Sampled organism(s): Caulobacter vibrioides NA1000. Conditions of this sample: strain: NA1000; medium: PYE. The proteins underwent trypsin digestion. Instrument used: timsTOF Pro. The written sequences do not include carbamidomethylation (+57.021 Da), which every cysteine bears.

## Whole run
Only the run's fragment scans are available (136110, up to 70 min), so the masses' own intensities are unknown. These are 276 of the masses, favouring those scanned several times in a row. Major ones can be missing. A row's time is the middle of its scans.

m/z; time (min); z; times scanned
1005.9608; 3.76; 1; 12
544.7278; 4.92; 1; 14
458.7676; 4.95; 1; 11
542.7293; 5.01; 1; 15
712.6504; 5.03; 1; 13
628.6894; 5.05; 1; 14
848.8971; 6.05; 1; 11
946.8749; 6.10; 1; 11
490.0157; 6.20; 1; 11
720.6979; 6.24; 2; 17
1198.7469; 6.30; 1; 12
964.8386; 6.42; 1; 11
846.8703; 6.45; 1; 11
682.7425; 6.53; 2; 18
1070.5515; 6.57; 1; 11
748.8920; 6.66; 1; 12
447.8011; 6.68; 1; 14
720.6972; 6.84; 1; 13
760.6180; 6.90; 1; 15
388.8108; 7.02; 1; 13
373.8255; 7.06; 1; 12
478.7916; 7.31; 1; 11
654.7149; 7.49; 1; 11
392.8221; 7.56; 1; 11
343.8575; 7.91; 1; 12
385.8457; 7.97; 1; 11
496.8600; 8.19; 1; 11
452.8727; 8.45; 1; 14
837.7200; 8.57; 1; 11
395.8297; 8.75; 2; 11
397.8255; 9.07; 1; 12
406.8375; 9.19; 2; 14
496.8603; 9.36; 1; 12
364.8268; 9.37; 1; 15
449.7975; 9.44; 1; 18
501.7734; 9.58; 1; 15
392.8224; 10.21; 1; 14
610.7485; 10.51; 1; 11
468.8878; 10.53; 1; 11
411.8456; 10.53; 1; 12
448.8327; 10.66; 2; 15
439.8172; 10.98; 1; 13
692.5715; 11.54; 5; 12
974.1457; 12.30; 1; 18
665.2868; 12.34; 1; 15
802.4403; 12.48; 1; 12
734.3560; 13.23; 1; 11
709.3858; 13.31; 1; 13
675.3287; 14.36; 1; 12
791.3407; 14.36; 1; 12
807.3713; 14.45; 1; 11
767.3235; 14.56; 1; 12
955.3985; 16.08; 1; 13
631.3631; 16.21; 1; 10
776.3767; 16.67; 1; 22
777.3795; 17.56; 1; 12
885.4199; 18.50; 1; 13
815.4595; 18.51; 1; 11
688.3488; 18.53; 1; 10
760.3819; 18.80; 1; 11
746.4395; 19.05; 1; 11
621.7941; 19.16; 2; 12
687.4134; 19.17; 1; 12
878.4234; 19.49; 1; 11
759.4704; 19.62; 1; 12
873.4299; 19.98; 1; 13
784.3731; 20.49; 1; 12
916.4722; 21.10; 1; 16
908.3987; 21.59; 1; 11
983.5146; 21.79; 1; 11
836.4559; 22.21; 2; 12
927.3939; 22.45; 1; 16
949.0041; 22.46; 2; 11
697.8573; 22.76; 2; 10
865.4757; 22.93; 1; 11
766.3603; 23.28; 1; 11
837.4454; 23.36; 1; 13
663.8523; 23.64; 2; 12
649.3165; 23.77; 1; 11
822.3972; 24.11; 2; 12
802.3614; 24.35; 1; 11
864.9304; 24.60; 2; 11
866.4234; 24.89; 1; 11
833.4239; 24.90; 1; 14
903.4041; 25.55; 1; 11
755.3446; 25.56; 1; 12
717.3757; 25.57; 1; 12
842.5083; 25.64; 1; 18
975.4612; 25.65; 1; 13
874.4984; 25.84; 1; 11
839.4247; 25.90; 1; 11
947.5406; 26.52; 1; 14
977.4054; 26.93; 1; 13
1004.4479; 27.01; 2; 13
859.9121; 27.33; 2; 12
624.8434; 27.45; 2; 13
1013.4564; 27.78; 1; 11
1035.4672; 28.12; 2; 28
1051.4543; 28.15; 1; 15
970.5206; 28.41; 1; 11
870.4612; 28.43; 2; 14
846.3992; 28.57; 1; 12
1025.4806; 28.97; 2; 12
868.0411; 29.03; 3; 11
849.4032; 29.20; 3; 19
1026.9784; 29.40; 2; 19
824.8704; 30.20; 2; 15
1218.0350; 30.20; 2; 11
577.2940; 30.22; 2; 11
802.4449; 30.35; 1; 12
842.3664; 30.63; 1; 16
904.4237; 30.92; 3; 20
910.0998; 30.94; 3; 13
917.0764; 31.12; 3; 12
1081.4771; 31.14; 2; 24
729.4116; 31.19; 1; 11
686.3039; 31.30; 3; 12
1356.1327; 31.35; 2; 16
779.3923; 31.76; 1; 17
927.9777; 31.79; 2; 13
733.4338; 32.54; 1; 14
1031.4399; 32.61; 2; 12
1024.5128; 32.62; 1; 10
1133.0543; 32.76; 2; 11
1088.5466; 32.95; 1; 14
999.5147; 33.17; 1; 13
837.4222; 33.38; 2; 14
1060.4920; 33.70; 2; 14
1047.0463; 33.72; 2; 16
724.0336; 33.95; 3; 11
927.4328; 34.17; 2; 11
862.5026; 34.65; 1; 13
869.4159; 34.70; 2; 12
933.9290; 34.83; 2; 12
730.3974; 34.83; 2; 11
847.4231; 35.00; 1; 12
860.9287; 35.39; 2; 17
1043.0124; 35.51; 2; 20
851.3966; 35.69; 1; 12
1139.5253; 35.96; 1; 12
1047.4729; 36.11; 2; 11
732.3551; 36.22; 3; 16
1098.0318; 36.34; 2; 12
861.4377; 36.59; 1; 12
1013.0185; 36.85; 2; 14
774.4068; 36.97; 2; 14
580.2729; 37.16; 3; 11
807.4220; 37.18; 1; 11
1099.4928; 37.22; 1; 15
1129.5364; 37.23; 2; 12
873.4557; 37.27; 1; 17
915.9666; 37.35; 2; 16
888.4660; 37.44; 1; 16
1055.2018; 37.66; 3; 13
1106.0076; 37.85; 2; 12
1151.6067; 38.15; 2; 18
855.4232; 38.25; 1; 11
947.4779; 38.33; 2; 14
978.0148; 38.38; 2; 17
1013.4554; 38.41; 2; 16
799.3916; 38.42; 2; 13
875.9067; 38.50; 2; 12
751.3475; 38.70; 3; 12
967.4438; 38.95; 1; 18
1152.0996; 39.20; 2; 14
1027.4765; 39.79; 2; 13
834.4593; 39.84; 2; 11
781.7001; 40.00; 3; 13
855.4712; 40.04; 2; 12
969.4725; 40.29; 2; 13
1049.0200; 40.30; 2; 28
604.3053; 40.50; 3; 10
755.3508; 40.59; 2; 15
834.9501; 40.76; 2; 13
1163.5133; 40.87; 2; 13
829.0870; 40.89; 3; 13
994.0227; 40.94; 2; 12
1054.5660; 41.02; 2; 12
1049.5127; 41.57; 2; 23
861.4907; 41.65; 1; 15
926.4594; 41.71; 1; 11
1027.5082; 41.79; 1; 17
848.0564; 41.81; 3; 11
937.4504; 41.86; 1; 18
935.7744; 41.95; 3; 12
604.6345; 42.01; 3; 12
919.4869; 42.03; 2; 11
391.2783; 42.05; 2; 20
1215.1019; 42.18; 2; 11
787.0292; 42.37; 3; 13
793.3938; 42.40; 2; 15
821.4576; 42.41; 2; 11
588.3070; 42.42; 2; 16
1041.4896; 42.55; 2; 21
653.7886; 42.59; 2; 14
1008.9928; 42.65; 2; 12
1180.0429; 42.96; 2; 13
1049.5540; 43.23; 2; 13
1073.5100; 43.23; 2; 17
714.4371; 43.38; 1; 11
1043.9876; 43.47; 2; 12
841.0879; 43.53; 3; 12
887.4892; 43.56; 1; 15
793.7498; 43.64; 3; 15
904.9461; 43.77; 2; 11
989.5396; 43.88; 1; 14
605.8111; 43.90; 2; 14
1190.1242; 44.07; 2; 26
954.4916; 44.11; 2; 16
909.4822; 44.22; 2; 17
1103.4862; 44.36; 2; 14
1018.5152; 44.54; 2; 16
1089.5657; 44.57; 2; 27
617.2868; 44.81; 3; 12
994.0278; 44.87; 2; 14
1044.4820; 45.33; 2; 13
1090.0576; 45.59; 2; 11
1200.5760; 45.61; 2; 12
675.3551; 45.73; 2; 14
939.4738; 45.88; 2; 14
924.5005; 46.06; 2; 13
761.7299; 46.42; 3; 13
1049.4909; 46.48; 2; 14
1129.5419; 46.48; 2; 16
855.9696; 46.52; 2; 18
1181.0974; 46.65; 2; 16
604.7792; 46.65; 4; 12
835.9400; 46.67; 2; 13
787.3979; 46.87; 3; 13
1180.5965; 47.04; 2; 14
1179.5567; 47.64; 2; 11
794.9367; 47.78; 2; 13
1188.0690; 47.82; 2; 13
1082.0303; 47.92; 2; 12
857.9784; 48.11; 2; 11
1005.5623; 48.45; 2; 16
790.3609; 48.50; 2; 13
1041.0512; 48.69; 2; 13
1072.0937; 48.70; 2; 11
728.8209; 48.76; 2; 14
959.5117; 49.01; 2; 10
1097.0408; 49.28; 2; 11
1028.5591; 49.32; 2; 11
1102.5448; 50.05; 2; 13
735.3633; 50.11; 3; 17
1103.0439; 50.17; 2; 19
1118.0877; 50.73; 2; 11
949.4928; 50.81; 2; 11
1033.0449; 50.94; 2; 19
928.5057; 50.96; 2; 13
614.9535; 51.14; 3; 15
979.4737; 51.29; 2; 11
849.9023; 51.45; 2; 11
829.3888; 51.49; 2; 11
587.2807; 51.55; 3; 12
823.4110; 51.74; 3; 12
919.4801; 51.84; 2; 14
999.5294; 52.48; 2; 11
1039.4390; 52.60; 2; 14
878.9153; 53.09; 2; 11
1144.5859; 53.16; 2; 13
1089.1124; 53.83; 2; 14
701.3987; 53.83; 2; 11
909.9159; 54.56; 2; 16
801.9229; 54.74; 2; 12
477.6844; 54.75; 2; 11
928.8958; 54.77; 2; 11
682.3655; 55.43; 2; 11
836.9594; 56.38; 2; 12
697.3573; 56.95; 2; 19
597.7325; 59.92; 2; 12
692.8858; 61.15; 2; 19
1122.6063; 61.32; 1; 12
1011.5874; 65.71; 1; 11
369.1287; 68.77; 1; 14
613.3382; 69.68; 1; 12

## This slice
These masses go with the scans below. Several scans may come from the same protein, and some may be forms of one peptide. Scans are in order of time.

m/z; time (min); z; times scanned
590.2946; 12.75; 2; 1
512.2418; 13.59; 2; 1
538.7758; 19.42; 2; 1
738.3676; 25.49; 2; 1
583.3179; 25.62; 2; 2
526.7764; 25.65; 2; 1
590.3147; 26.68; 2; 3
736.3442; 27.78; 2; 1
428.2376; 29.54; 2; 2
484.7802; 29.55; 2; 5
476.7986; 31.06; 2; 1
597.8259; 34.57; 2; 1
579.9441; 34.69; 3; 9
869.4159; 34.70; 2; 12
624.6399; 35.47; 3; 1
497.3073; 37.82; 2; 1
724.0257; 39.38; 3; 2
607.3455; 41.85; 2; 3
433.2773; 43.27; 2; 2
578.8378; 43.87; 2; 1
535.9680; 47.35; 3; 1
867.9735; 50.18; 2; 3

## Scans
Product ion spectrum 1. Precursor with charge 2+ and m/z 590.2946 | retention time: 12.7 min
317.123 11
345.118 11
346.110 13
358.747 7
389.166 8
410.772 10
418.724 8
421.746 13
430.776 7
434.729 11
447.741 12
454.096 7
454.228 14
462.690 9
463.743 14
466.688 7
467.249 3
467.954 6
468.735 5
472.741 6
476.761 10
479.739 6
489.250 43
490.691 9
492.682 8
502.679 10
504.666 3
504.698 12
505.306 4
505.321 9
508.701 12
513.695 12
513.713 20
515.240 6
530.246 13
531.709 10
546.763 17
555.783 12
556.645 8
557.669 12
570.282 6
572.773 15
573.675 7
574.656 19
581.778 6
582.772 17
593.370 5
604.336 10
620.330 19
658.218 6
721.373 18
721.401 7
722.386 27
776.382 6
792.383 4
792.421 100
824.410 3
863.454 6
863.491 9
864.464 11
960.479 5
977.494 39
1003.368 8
Peaks accounted for: 317.123 = b3, 389.166 = internal-ATDT, 489.250 = y9++, 505.306 = y4, 581.778 = prec-NH3++, 620.330 = y5, 721.373 = y6, 792.421 = y7, 863.454 = y8, 960.479 = y9-NH3, 977.494 = y9
Peptide: AMNAATDTTKR - 99%

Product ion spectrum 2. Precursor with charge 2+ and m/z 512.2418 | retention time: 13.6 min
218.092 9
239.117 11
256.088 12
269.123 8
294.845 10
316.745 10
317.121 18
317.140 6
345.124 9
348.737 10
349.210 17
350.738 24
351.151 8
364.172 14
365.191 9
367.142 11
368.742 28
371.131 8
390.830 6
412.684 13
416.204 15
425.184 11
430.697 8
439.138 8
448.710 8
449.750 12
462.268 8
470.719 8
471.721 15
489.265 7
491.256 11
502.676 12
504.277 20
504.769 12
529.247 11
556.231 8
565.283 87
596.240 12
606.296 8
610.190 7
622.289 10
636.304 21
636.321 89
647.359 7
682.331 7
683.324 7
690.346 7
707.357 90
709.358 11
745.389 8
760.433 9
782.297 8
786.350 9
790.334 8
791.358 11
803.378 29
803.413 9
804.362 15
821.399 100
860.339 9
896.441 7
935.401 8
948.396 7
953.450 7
Against scan 1, this peptide measures about 156.11 Da lighter. Moved by the same mass: scan 1's y4 to 349.210 (y3 here), y7 to 636.321 (y6 here), y8 to 707.357 (y7 here), y9 to 821.399 (y8 here).
Peaks accounted for: 349.210 = y3, 565.283 = y5, 636.321 = y6, 707.357 = y7, 821.399 = y8, 860.339 = b9-NH3
Peptide: AMNAATDTTK - 99%

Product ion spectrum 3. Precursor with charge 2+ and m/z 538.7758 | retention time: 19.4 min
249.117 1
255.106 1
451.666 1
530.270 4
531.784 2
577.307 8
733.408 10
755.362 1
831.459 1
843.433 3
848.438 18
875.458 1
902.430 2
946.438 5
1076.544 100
Peaks accounted for: 530.270 = prec-NH3++, 577.307 = y5, 733.408 = y6, 755.362 = b7, 848.438 = y7, 902.430 = b8, 946.438 = y8-NH3, 1076.544 = prec
Peptide: IDDRPSAFR - 99%

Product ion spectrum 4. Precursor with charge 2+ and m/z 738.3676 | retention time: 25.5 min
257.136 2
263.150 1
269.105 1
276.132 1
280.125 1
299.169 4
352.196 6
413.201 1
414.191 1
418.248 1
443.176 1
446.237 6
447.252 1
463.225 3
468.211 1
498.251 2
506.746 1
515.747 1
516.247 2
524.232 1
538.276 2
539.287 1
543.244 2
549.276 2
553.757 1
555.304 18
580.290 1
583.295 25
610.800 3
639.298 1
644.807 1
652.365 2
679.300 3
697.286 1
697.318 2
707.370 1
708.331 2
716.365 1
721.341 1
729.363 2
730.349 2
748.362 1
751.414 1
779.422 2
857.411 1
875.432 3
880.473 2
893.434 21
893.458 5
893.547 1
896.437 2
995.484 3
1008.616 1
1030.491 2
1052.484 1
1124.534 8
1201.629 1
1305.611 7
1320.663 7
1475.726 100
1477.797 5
Peaks accounted for: 299.169 = b3, 352.196 = y3, 413.201 = internal-PVTD, 443.176 = internal-TDEP, 446.237 = b4, 463.225 = y4-H2O, 498.251 = b9++, 506.746 = y9-H2O++, 515.747 = y9++, 516.247 = y9++ isotope, 553.757 = b10-H2O++, 555.304 = a5, 580.290 = y10-H2O++, 583.295 = b5, 639.298 = internal-PVTDEP, 644.807 = y11-NH3++, 679.300 = y6-H2O, 697.318 = y6, 729.363 = prec-H2O++, 779.422 = b7, 875.432 = y8-H2O, 880.473 = b8, 893.434 = y8, 995.484 = b9, 1030.491 = y9, 1124.534 = b10, 1305.611 = y11, 1320.663 = b12, 1475.726 = prec
Peptide: AVQFHPVTDEPVH - 99%

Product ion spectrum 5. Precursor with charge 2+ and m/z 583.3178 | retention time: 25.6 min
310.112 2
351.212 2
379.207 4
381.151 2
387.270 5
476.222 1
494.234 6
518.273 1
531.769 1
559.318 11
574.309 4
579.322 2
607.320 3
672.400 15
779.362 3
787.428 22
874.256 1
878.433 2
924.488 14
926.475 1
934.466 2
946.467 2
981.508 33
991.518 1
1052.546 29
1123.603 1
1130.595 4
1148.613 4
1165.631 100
Peaks accounted for: 310.112 = internal-GHD, 351.212 = a4, 379.207 = b4, 381.151 = internal-AGHD, 387.270 = y3, 476.222 = b5-H2O, 494.234 = b5, 559.318 = y5, 574.309 = prec-H2O++, 579.322 = a6, 607.320 = b6, 672.400 = y6, 779.362 = b8, 787.428 = y7, 878.433 = b9, 924.488 = y8, 981.508 = y9, 991.518 = b10, 1052.546 = y10, 1165.631 = prec
Peptide: LAGHDIGDVIR - 99%

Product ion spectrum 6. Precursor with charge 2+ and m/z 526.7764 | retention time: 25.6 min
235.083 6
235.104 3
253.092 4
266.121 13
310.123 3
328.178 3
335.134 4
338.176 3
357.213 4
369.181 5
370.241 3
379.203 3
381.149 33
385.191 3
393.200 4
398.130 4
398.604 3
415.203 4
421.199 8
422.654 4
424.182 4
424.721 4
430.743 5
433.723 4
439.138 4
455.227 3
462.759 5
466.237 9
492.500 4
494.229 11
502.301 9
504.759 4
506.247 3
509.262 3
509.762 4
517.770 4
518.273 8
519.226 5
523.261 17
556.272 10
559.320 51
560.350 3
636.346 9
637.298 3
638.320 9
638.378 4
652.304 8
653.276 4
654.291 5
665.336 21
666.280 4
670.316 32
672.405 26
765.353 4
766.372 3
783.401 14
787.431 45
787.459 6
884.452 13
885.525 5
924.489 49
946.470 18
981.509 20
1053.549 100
Compared with scan 5, this peptide measures about 113.08 Da lighter. Recurring here: scan 5's y5, y6, y7, y8 and y9. Moved by the same mass: scan 5's b4 to 266.121 (b3 here), b5 to 381.149 (b4 here), b6 to 494.229 (b5 here), b8 to 666.280 (b7 here), b9 to 765.353 (b8 here).
Peaks accounted for: 253.092 = internal-HD, 266.121 = b3, 370.241 = y3-NH3, 381.149 = b4, 466.237 = a5, 494.229 = b5, 502.301 = y4, 517.770 = prec-H2O++, 518.273 = prec-NH3++, 559.320 = y5, 666.280 = b7, 672.405 = y6, 765.353 = b8, 787.431 = y7, 924.489 = y8, 981.509 = y9
Peptide: AGHDIGDVIR - 99%

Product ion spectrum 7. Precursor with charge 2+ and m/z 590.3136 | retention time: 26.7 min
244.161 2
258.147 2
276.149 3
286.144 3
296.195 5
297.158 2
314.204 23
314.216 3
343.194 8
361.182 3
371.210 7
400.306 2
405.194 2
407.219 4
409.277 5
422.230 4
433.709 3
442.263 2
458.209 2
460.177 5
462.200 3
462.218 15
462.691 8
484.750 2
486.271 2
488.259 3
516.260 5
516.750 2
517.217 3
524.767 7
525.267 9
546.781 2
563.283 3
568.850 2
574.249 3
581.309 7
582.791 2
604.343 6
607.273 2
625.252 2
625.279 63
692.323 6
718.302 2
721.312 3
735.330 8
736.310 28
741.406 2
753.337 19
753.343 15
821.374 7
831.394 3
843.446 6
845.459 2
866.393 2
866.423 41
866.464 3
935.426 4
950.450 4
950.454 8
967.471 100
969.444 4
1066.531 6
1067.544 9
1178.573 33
Peaks accounted for: 258.147 = y2-H2O, 276.149 = y2, 296.195 = b3-H2O, 314.204 = b3, 343.194 = internal-TLQ, 405.194 = y3, 409.277 = b4-H2O, 433.709 = y7++, 442.263 = internal-VTLQ, 462.218 = y4, 524.767 = y9-H2O++, 525.267 = y9-NH3++, 581.309 = prec-H2O++, 607.273 = y5-H2O, 625.279 = y5, 735.330 = y6-H2O, 736.310 = y6-NH3, 753.343 = y6, 866.423 = y7, 950.450 = y8-NH3, 967.471 = y8, 1066.531 = y9
Peptide: LVTLQYGEEK - 99%

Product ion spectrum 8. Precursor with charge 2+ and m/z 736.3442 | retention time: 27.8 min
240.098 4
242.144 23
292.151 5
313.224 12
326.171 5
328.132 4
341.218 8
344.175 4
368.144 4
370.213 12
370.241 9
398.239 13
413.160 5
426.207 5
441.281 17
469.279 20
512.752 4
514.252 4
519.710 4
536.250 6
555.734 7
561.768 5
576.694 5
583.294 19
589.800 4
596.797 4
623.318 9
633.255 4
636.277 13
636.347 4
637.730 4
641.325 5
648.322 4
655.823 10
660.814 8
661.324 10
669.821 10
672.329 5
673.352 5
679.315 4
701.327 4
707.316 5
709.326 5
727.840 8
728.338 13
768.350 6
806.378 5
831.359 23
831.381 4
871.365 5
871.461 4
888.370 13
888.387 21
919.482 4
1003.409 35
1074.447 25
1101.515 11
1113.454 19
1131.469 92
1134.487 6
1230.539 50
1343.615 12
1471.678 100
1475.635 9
Peaks accounted for: 313.224 = a4, 341.218 = b4, 368.144 = y3, 398.239 = b5, 441.281 = a6, 469.279 = b6, 623.318 = b8-H2O, 633.255 = y6, 641.325 = b8, 660.814 = b15-H2O++, 669.821 = b15++, 831.359 = y8, 888.387 = y9, 1003.409 = y10, 1074.447 = y11, 1113.454 = y12-H2O, 1131.469 = y12, 1230.539 = y13, 1343.615 = y14, 1471.678 = prec
Peptide: AGLVGADGPTHAGSFD - 99%

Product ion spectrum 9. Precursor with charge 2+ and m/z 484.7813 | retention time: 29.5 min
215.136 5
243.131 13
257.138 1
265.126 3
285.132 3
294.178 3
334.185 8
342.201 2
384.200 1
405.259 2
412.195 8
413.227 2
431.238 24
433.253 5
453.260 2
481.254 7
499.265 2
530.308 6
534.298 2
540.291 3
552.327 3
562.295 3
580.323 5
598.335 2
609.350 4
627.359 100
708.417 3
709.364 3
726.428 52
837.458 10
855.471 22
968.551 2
Peaks accounted for: 215.136 = a2, 243.131 = b2, 257.138 = internal-HF-CO, 285.132 = internal-HF, 294.178 = y2, 334.185 = internal-PVH, 342.201 = b3, 384.200 = internal-VHF, 413.227 = y3-H2O, 431.238 = y3, 433.253 = internal-VPVH, 481.254 = internal-PVHF, 530.308 = y4, 627.359 = y5, 726.428 = y6, 837.458 = y7-H2O, 855.471 = y7, 968.551 = prec
Peptide: IEVPVHFK - 99%

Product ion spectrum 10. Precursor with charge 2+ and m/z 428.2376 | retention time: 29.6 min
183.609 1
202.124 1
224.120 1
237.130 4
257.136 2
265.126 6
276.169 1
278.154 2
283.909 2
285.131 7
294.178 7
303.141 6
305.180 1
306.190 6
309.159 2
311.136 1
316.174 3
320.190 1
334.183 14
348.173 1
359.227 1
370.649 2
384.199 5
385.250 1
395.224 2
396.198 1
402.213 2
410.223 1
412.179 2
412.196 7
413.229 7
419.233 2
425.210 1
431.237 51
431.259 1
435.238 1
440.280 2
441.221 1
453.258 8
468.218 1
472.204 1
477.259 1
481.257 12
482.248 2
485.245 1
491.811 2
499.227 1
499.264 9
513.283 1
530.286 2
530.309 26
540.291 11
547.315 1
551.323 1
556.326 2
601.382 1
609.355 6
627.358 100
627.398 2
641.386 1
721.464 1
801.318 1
Relative to scan 9, this peptide measures about 113.09 Da lighter. The peaks in common include scan 9's y2, y3, y4 and y5.
Peaks accounted for: 276.169 = y2-H2O, 294.178 = y2, 413.229 = y3-H2O, 419.233 = prec-H2O++, 431.237 = y3, 481.257 = internal-PVHF, 513.283 = y4-NH3, 530.309 = y4, 627.358 = y5
Peptide: EVPVHFK - 95%

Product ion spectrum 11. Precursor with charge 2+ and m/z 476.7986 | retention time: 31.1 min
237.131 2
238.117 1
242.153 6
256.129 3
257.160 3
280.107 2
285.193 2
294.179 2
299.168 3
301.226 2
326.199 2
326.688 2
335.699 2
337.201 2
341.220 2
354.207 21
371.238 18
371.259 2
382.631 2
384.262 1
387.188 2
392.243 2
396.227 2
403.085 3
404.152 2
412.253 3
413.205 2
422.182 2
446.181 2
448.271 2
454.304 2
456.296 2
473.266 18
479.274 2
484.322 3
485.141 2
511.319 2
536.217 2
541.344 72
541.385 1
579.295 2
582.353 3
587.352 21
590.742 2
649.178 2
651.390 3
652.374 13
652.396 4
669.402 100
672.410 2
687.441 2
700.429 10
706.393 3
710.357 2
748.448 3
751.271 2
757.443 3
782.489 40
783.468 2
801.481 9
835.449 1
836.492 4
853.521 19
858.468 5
Peaks accounted for: 257.160 = y2-NH3, 299.168 = internal-IQG, 326.688 = y6-NH3++, 354.207 = y3-NH3, 371.238 = y3, 384.262 = a4, 412.253 = b4, 484.322 = y4, 541.344 = y5, 582.353 = b6, 652.374 = y6-NH3, 669.402 = y6, 782.489 = y7, 836.492 = y8-NH3, 853.521 = y8
Peptide: VAIQGLPVR - 99%

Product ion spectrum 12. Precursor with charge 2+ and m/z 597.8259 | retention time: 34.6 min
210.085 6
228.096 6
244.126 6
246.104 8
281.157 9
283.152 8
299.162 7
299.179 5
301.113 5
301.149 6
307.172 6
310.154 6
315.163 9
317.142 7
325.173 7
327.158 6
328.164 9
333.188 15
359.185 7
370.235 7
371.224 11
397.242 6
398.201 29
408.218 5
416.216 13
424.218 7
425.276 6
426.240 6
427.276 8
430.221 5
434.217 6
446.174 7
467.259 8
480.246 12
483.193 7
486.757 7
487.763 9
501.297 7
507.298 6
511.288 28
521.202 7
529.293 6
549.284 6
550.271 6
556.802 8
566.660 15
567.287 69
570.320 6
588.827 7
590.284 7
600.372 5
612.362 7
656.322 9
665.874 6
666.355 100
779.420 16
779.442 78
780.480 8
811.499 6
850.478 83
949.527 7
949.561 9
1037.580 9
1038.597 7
Peaks accounted for: 228.096 = b3-H2O, 246.104 = b3, 325.173 = y6-NH3++, 333.188 = y3, 398.201 = b5-H2O, 416.216 = b5, 511.288 = b6-H2O, 529.293 = b6, 549.284 = y5-H2O, 550.271 = y5-NH3, 567.287 = y5, 588.827 = prec-H2O++, 666.355 = y6, 779.442 = y7, 850.478 = y8, 949.561 = y9
Peptide: GTSVAIVSFGTR - 99%

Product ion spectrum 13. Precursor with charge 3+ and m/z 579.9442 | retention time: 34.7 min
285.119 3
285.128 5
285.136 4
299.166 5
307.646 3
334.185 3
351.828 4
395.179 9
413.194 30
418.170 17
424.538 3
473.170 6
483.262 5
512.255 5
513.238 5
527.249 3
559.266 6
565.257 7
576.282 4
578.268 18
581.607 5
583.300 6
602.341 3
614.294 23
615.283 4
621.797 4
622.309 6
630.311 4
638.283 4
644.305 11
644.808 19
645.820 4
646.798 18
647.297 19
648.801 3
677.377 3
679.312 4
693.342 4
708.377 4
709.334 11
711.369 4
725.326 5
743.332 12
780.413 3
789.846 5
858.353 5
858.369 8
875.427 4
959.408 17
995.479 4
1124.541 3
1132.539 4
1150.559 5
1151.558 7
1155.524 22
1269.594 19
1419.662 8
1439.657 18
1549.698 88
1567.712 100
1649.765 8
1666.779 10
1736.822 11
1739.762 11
Compared with scan 4, this peptide measures about 262.09 Da heavier. Shared peaks include scan 4's b3, b5, b9 and b10. Moved by the same mass, divided by the ion's charge: scan 4's y3 to 614.294 (y5 here), y6 to 959.408 (y8 here), y8 to 1155.524 (y10 here), y9++ to 646.798 (y11++ here), y11 to 1567.712 (y13 here).
Peaks accounted for: 285.136 = internal-FH, 299.166 = b3, 307.646 = y5++, 334.185 = internal-HPV, 413.194 = internal-QFH, 418.170 = y3, 578.268 = y10++, 583.300 = b5, 614.294 = y5, 646.798 = y11++, 647.297 = y11++ isotope, 725.326 = y6-H2O, 743.332 = y6, 858.369 = y7, 959.408 = y8, 995.479 = b9, 1124.541 = b10, 1155.524 = y10, 1439.657 = y12, 1549.698 = y13-H2O, 1567.712 = y13, 1649.765 = y14-NH3, 1666.779 = y14
Peptide: AVQFHPVTDEPVHFD - 99%

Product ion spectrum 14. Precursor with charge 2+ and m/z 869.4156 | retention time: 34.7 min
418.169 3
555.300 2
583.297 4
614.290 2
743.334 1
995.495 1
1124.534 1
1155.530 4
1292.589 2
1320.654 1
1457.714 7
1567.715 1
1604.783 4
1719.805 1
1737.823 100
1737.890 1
The same neutral mass as scan 13, at another charge and at about the same time. Recurring here: scan 13's b5, b9, b10, y3, y5, y6, y10 and y13.
Peaks accounted for: 418.169 = y3, 555.300 = a5, 583.297 = b5, 614.290 = y5, 743.334 = y6, 995.495 = b9, 1124.534 = b10, 1155.530 = y10, 1292.589 = y11, 1320.654 = b12, 1457.714 = b13, 1567.715 = y13, 1604.783 = b14, 1737.823 = prec
Peptide: AVQFHPVTDEPVHFD - 99%

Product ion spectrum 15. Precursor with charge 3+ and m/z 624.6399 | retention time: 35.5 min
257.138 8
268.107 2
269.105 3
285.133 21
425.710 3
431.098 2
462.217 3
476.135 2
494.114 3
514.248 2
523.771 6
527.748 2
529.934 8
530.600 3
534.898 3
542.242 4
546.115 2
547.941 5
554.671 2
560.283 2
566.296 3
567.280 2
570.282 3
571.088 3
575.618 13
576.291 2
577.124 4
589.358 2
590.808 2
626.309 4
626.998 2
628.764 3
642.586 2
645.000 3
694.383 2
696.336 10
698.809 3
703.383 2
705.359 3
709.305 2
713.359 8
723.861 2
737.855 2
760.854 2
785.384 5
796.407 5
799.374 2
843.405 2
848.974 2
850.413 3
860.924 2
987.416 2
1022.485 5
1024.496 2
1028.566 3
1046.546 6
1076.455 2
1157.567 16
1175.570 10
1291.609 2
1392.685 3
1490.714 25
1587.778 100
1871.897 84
Peaks accounted for: 257.138 = a2, 285.133 = b2, 425.710 = y6++, 462.217 = b8++, 523.771 = y8++, 542.242 = internal-PVTDE, 566.296 = y4, 575.618 = y14+++, 696.336 = y11++, 713.359 = y5, 785.384 = y13-H2O++, 850.413 = y6, 1022.485 = b9, 1046.546 = y8, 1157.567 = y9-H2O, 1175.570 = y9, 1490.714 = y12, 1587.778 = y13, 1871.897 = prec
Peptide: FHPVTDEPVHFDLYR - 99%

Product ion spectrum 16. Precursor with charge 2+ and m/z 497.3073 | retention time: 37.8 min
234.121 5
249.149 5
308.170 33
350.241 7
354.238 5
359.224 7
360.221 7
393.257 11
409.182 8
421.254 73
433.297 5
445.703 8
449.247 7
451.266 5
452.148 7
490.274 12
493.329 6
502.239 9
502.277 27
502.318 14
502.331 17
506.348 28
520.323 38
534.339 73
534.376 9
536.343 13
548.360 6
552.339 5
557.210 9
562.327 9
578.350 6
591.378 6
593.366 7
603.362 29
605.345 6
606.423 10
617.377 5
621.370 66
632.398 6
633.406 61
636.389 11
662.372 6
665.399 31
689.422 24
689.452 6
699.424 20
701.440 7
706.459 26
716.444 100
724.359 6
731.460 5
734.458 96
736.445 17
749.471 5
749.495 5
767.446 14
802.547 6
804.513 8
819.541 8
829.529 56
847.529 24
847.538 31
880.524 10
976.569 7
Peaks accounted for: 308.170 = internal-LGH, 393.257 = a4, 421.254 = b4, 451.266 = internal-HLVT, 506.348 = a5, 534.339 = b5, 633.406 = b6, 706.459 = a7, 716.444 = b7-H2O, 734.458 = b7, 767.446 = y7, 819.541 = a8, 829.529 = b8-H2O, 847.538 = b8, 880.524 = y8
Peptide: LLGHLVTLQ - 99%

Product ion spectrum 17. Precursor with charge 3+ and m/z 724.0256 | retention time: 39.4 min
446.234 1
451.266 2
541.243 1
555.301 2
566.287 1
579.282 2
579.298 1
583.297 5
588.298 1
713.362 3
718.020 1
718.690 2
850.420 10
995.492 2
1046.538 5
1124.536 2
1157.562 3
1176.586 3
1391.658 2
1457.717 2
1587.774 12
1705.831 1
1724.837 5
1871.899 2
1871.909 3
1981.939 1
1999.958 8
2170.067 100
Against scan 15, the neutral mass is about 298.16 Da heavier. The peaks in common include that scan's y4, y5, y6, y8 and y13. Shifted by that mass: that scan's b2 to 583.297 (b5 here).
Peaks accounted for: 446.234 = b4, 451.266 = y3, 555.301 = a5, 566.287 = y4, 583.297 = b5, 588.298 = y9++, 713.362 = y5, 718.020 = prec-H2O+++, 850.420 = y6, 995.492 = b9, 1046.538 = y8, 1124.536 = b10, 1157.562 = y9-H2O, 1391.658 = y11, 1457.717 = b13, 1587.774 = y13, 1724.837 = y14, 1871.909 = y15, 1981.939 = y16-H2O, 1999.958 = y16, 2170.067 = prec
Peptide: AVQFHPVTDEPVHFDLYR - 99%

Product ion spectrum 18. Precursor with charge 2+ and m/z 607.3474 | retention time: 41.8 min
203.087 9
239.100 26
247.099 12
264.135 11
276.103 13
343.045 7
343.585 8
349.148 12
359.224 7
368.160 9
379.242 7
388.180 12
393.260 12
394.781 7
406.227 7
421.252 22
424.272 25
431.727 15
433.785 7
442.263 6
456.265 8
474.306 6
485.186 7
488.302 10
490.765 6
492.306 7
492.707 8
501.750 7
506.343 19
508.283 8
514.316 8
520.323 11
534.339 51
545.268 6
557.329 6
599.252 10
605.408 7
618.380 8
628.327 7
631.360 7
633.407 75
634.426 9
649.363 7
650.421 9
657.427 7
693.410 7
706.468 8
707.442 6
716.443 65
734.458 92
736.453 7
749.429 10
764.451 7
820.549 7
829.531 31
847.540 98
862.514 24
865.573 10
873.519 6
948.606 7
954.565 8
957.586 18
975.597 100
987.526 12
Relative to scan 16, this peptide measures about 220.08 Da heavier. Recurring here: that scan's b4, b5, b6, b7 and b8. Moved by the same mass: that scan's y7 to 987.526 (y9 here).
Peaks accounted for: 239.100 = y2, 349.148 = y3-H2O, 393.260 = a4, 421.252 = b4, 424.272 = b8++, 442.263 = internal-VTLQ, 488.302 = b9++, 506.343 = a5, 534.339 = b5, 605.408 = a6, 633.407 = b6, 716.443 = b7-H2O, 734.458 = b7, 829.531 = b8-H2O, 847.540 = b8, 957.586 = b9-H2O, 975.597 = b9, 987.526 = y9
Peptide: LLGHLVTLQYG - 99%

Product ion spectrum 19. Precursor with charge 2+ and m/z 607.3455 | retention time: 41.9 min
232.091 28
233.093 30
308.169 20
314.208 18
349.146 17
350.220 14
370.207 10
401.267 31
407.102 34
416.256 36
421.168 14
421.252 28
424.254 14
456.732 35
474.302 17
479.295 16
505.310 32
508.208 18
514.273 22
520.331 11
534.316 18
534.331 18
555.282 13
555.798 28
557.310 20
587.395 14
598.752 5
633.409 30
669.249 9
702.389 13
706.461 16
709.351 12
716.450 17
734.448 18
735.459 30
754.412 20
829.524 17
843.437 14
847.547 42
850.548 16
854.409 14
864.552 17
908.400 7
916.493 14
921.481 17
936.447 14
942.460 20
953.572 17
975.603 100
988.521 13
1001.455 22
Same precursor as scan 18 and at about the same time. Recurring here: scan 18's b4, b5, b6, b7, b8 and b9.
Peaks accounted for: 308.169 = internal-LGH, 314.208 = internal-LVT, 350.220 = internal-HLV, 421.252 = b4, 479.295 = b9-H2O++, 534.331 = b5, 633.409 = b6, 706.461 = a7, 716.450 = b7-H2O, 734.448 = b7, 829.524 = b8-H2O, 847.547 = b8, 975.603 = b9
Peptide: LLGHLVTLQYG - 98%

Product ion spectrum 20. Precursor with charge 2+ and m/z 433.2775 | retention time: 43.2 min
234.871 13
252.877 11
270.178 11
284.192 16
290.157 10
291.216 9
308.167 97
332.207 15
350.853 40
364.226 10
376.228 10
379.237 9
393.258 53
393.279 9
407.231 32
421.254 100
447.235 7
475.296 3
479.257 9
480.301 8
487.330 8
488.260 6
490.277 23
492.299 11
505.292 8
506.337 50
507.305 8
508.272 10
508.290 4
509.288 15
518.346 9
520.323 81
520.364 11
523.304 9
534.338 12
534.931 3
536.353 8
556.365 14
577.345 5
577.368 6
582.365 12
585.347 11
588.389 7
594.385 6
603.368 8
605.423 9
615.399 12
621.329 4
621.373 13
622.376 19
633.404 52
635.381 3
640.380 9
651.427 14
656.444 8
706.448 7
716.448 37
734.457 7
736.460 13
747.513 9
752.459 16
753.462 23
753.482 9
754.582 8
Against scan 16, the neutral mass is about 128.06 Da lighter. Recurring here: scan 16's b4, b5, b6 and b7. Shifted by that mass: that scan's y8 to 752.459 (y7 here).
Peaks accounted for: 284.192 = b3, 393.258 = a4, 421.254 = b4, 534.338 = b5, 582.365 = y5, 615.399 = b6-H2O, 621.373 = y6-H2O, 633.404 = b6, 716.448 = b7-H2O, 734.457 = b7, 752.459 = y7
Peptide: LLGHLVTL - 98%

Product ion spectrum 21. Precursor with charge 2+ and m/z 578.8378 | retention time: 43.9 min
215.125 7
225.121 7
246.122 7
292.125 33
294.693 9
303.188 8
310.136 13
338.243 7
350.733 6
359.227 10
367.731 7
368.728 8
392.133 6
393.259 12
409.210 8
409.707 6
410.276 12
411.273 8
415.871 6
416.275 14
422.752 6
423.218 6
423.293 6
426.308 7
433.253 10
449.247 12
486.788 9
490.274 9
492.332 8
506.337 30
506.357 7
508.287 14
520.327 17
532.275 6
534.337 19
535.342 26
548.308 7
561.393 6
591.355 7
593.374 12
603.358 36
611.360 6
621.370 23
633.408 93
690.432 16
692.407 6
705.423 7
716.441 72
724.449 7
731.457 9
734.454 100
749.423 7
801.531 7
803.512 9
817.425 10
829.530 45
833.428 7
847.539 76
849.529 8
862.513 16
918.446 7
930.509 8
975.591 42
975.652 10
Compared with scan 19, the neutral mass is about 57.02 Da lighter. Recurring here: that scan's b5, b6, b7, b8 and b9.
Peaks accounted for: 310.136 = y2, 367.731 = b7++, 423.218 = y3, 534.337 = b5, 633.408 = b6, 716.441 = b7-H2O, 734.454 = b7, 829.530 = b8-H2O, 847.539 = b8, 930.509 = y8, 975.591 = b9
Peptide: LLGHLVTLQY - 99%

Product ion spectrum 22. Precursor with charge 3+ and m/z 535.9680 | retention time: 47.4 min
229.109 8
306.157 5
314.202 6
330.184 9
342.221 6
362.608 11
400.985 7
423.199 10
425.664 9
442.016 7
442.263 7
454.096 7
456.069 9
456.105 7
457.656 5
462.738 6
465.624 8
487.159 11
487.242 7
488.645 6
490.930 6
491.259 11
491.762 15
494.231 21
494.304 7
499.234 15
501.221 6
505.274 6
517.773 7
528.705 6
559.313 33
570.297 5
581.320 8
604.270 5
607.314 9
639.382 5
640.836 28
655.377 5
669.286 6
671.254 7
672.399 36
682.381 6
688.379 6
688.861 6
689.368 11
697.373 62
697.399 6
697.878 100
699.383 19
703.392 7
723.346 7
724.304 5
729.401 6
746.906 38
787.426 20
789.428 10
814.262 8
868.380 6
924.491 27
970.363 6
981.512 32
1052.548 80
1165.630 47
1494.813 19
Compared with scan 5, the neutral mass is about 440.26 Da heavier. Recurring here: that scan's y5, y6, y7, y8, y9 and y10.
Peaks accounted for: 423.199 = internal-GHDI, 491.259 = y9++, 517.773 = y10-H2O++, 559.313 = y5, 640.836 = y12++, 655.377 = y6-NH3, 672.399 = y6, 688.379 = y13-H2O++, 688.861 = y13-NH3++, 697.373 = y13++, 697.878 = y13++ isotope, 746.906 = y14++, 787.426 = y7, 924.491 = y8, 981.512 = y9, 1052.548 = y10, 1165.630 = y11
Peptide: LVIDLAGHDIGDVIR - 99%

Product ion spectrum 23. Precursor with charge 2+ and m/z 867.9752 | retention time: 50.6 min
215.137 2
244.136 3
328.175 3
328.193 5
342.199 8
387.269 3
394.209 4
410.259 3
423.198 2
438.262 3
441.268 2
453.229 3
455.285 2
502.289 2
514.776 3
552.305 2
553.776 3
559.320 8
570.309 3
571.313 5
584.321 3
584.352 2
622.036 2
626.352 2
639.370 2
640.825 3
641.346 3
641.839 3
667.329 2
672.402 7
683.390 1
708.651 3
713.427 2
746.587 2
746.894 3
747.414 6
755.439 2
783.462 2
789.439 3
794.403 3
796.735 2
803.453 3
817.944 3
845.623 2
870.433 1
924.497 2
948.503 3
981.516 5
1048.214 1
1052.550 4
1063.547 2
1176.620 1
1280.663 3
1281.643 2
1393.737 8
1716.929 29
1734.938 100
Relative to scan 22, the neutral mass is about 129.05 Da heavier. The peaks in common include scan 22's y5, y6, y8, y9, y10 and y12++.
Peaks accounted for: 215.137 = a2, 342.199 = b3, 387.269 = y3, 423.198 = internal-GHDI, 441.268 = internal-LVID, 455.285 = b4, 502.289 = y4, 552.305 = b5-H2O, 559.320 = y5, 570.309 = b5, 640.825 = y12++, 672.402 = y6, 683.390 = b6, 803.453 = y15++, 924.497 = y8, 948.503 = b9, 981.516 = y9, 1052.550 = y10, 1063.547 = b10, 1176.620 = b11, 1280.663 = y12, 1393.737 = y13, 1734.938 = prec
Peptide: ELVIDLAGHDIGDVIR - 99%

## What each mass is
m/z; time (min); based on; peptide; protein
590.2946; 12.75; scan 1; AMNAATDTTKR; dxs
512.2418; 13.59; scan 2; AMNAATDTTK; dxs
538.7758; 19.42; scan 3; IDDRPSAFR; dxs
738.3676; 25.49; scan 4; AVQFHPVTDEPVH; rplY
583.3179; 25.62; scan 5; LAGHDIGDVIR; rplY
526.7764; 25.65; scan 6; AGHDIGDVIR; rplY
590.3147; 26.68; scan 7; LVTLQYGEEK; rplY
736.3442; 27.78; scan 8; AGLVGADGPTHAGSFD; dxs
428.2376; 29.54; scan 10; EVPVHFK; rplY
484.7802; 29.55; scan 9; IEVPVHFK; rplY
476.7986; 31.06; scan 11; VAIQGLPVR; dxs
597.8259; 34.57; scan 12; GTSVAIVSFGTR; dxs
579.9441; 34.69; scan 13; AVQFHPVTDEPVHFD; rplY
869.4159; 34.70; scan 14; AVQFHPVTDEPVHFD; rplY
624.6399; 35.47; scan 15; FHPVTDEPVHFDLYR; rplY
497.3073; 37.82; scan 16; LLGHLVTLQ; rplY
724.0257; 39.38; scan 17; AVQFHPVTDEPVHFDLYR; rplY
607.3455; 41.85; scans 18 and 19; LLGHLVTLQYG; rplY
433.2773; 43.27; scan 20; LLGHLVTL; rplY
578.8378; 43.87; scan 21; LLGHLVTLQY; rplY
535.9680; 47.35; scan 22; LVIDLAGHDIGDVIR; rplY
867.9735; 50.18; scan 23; ELVIDLAGHDIGDVIR; rplY

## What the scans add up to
- Scans 1, 2, 3, 8, 11 and 12: 6 peptides of 1-deoxy-D-xylulose-5-phosphate synthase (dxs, B8GXC4). These scans cover residues 160-170, 406-414, 420-435, 466-474 and 503-514 of its 640 residues.
- Scans 4, 5, 6, 7, 9, 10, 13, 14, 15, 16, 17, 18, 19, 20, 21, 22 and 23: 15 peptides of Large ribosomal subunit protein bL25 (rplY, B8GZU9). These scans cover residues 58-71, 78-95, 104-111 and 144-159 of its 197 residues.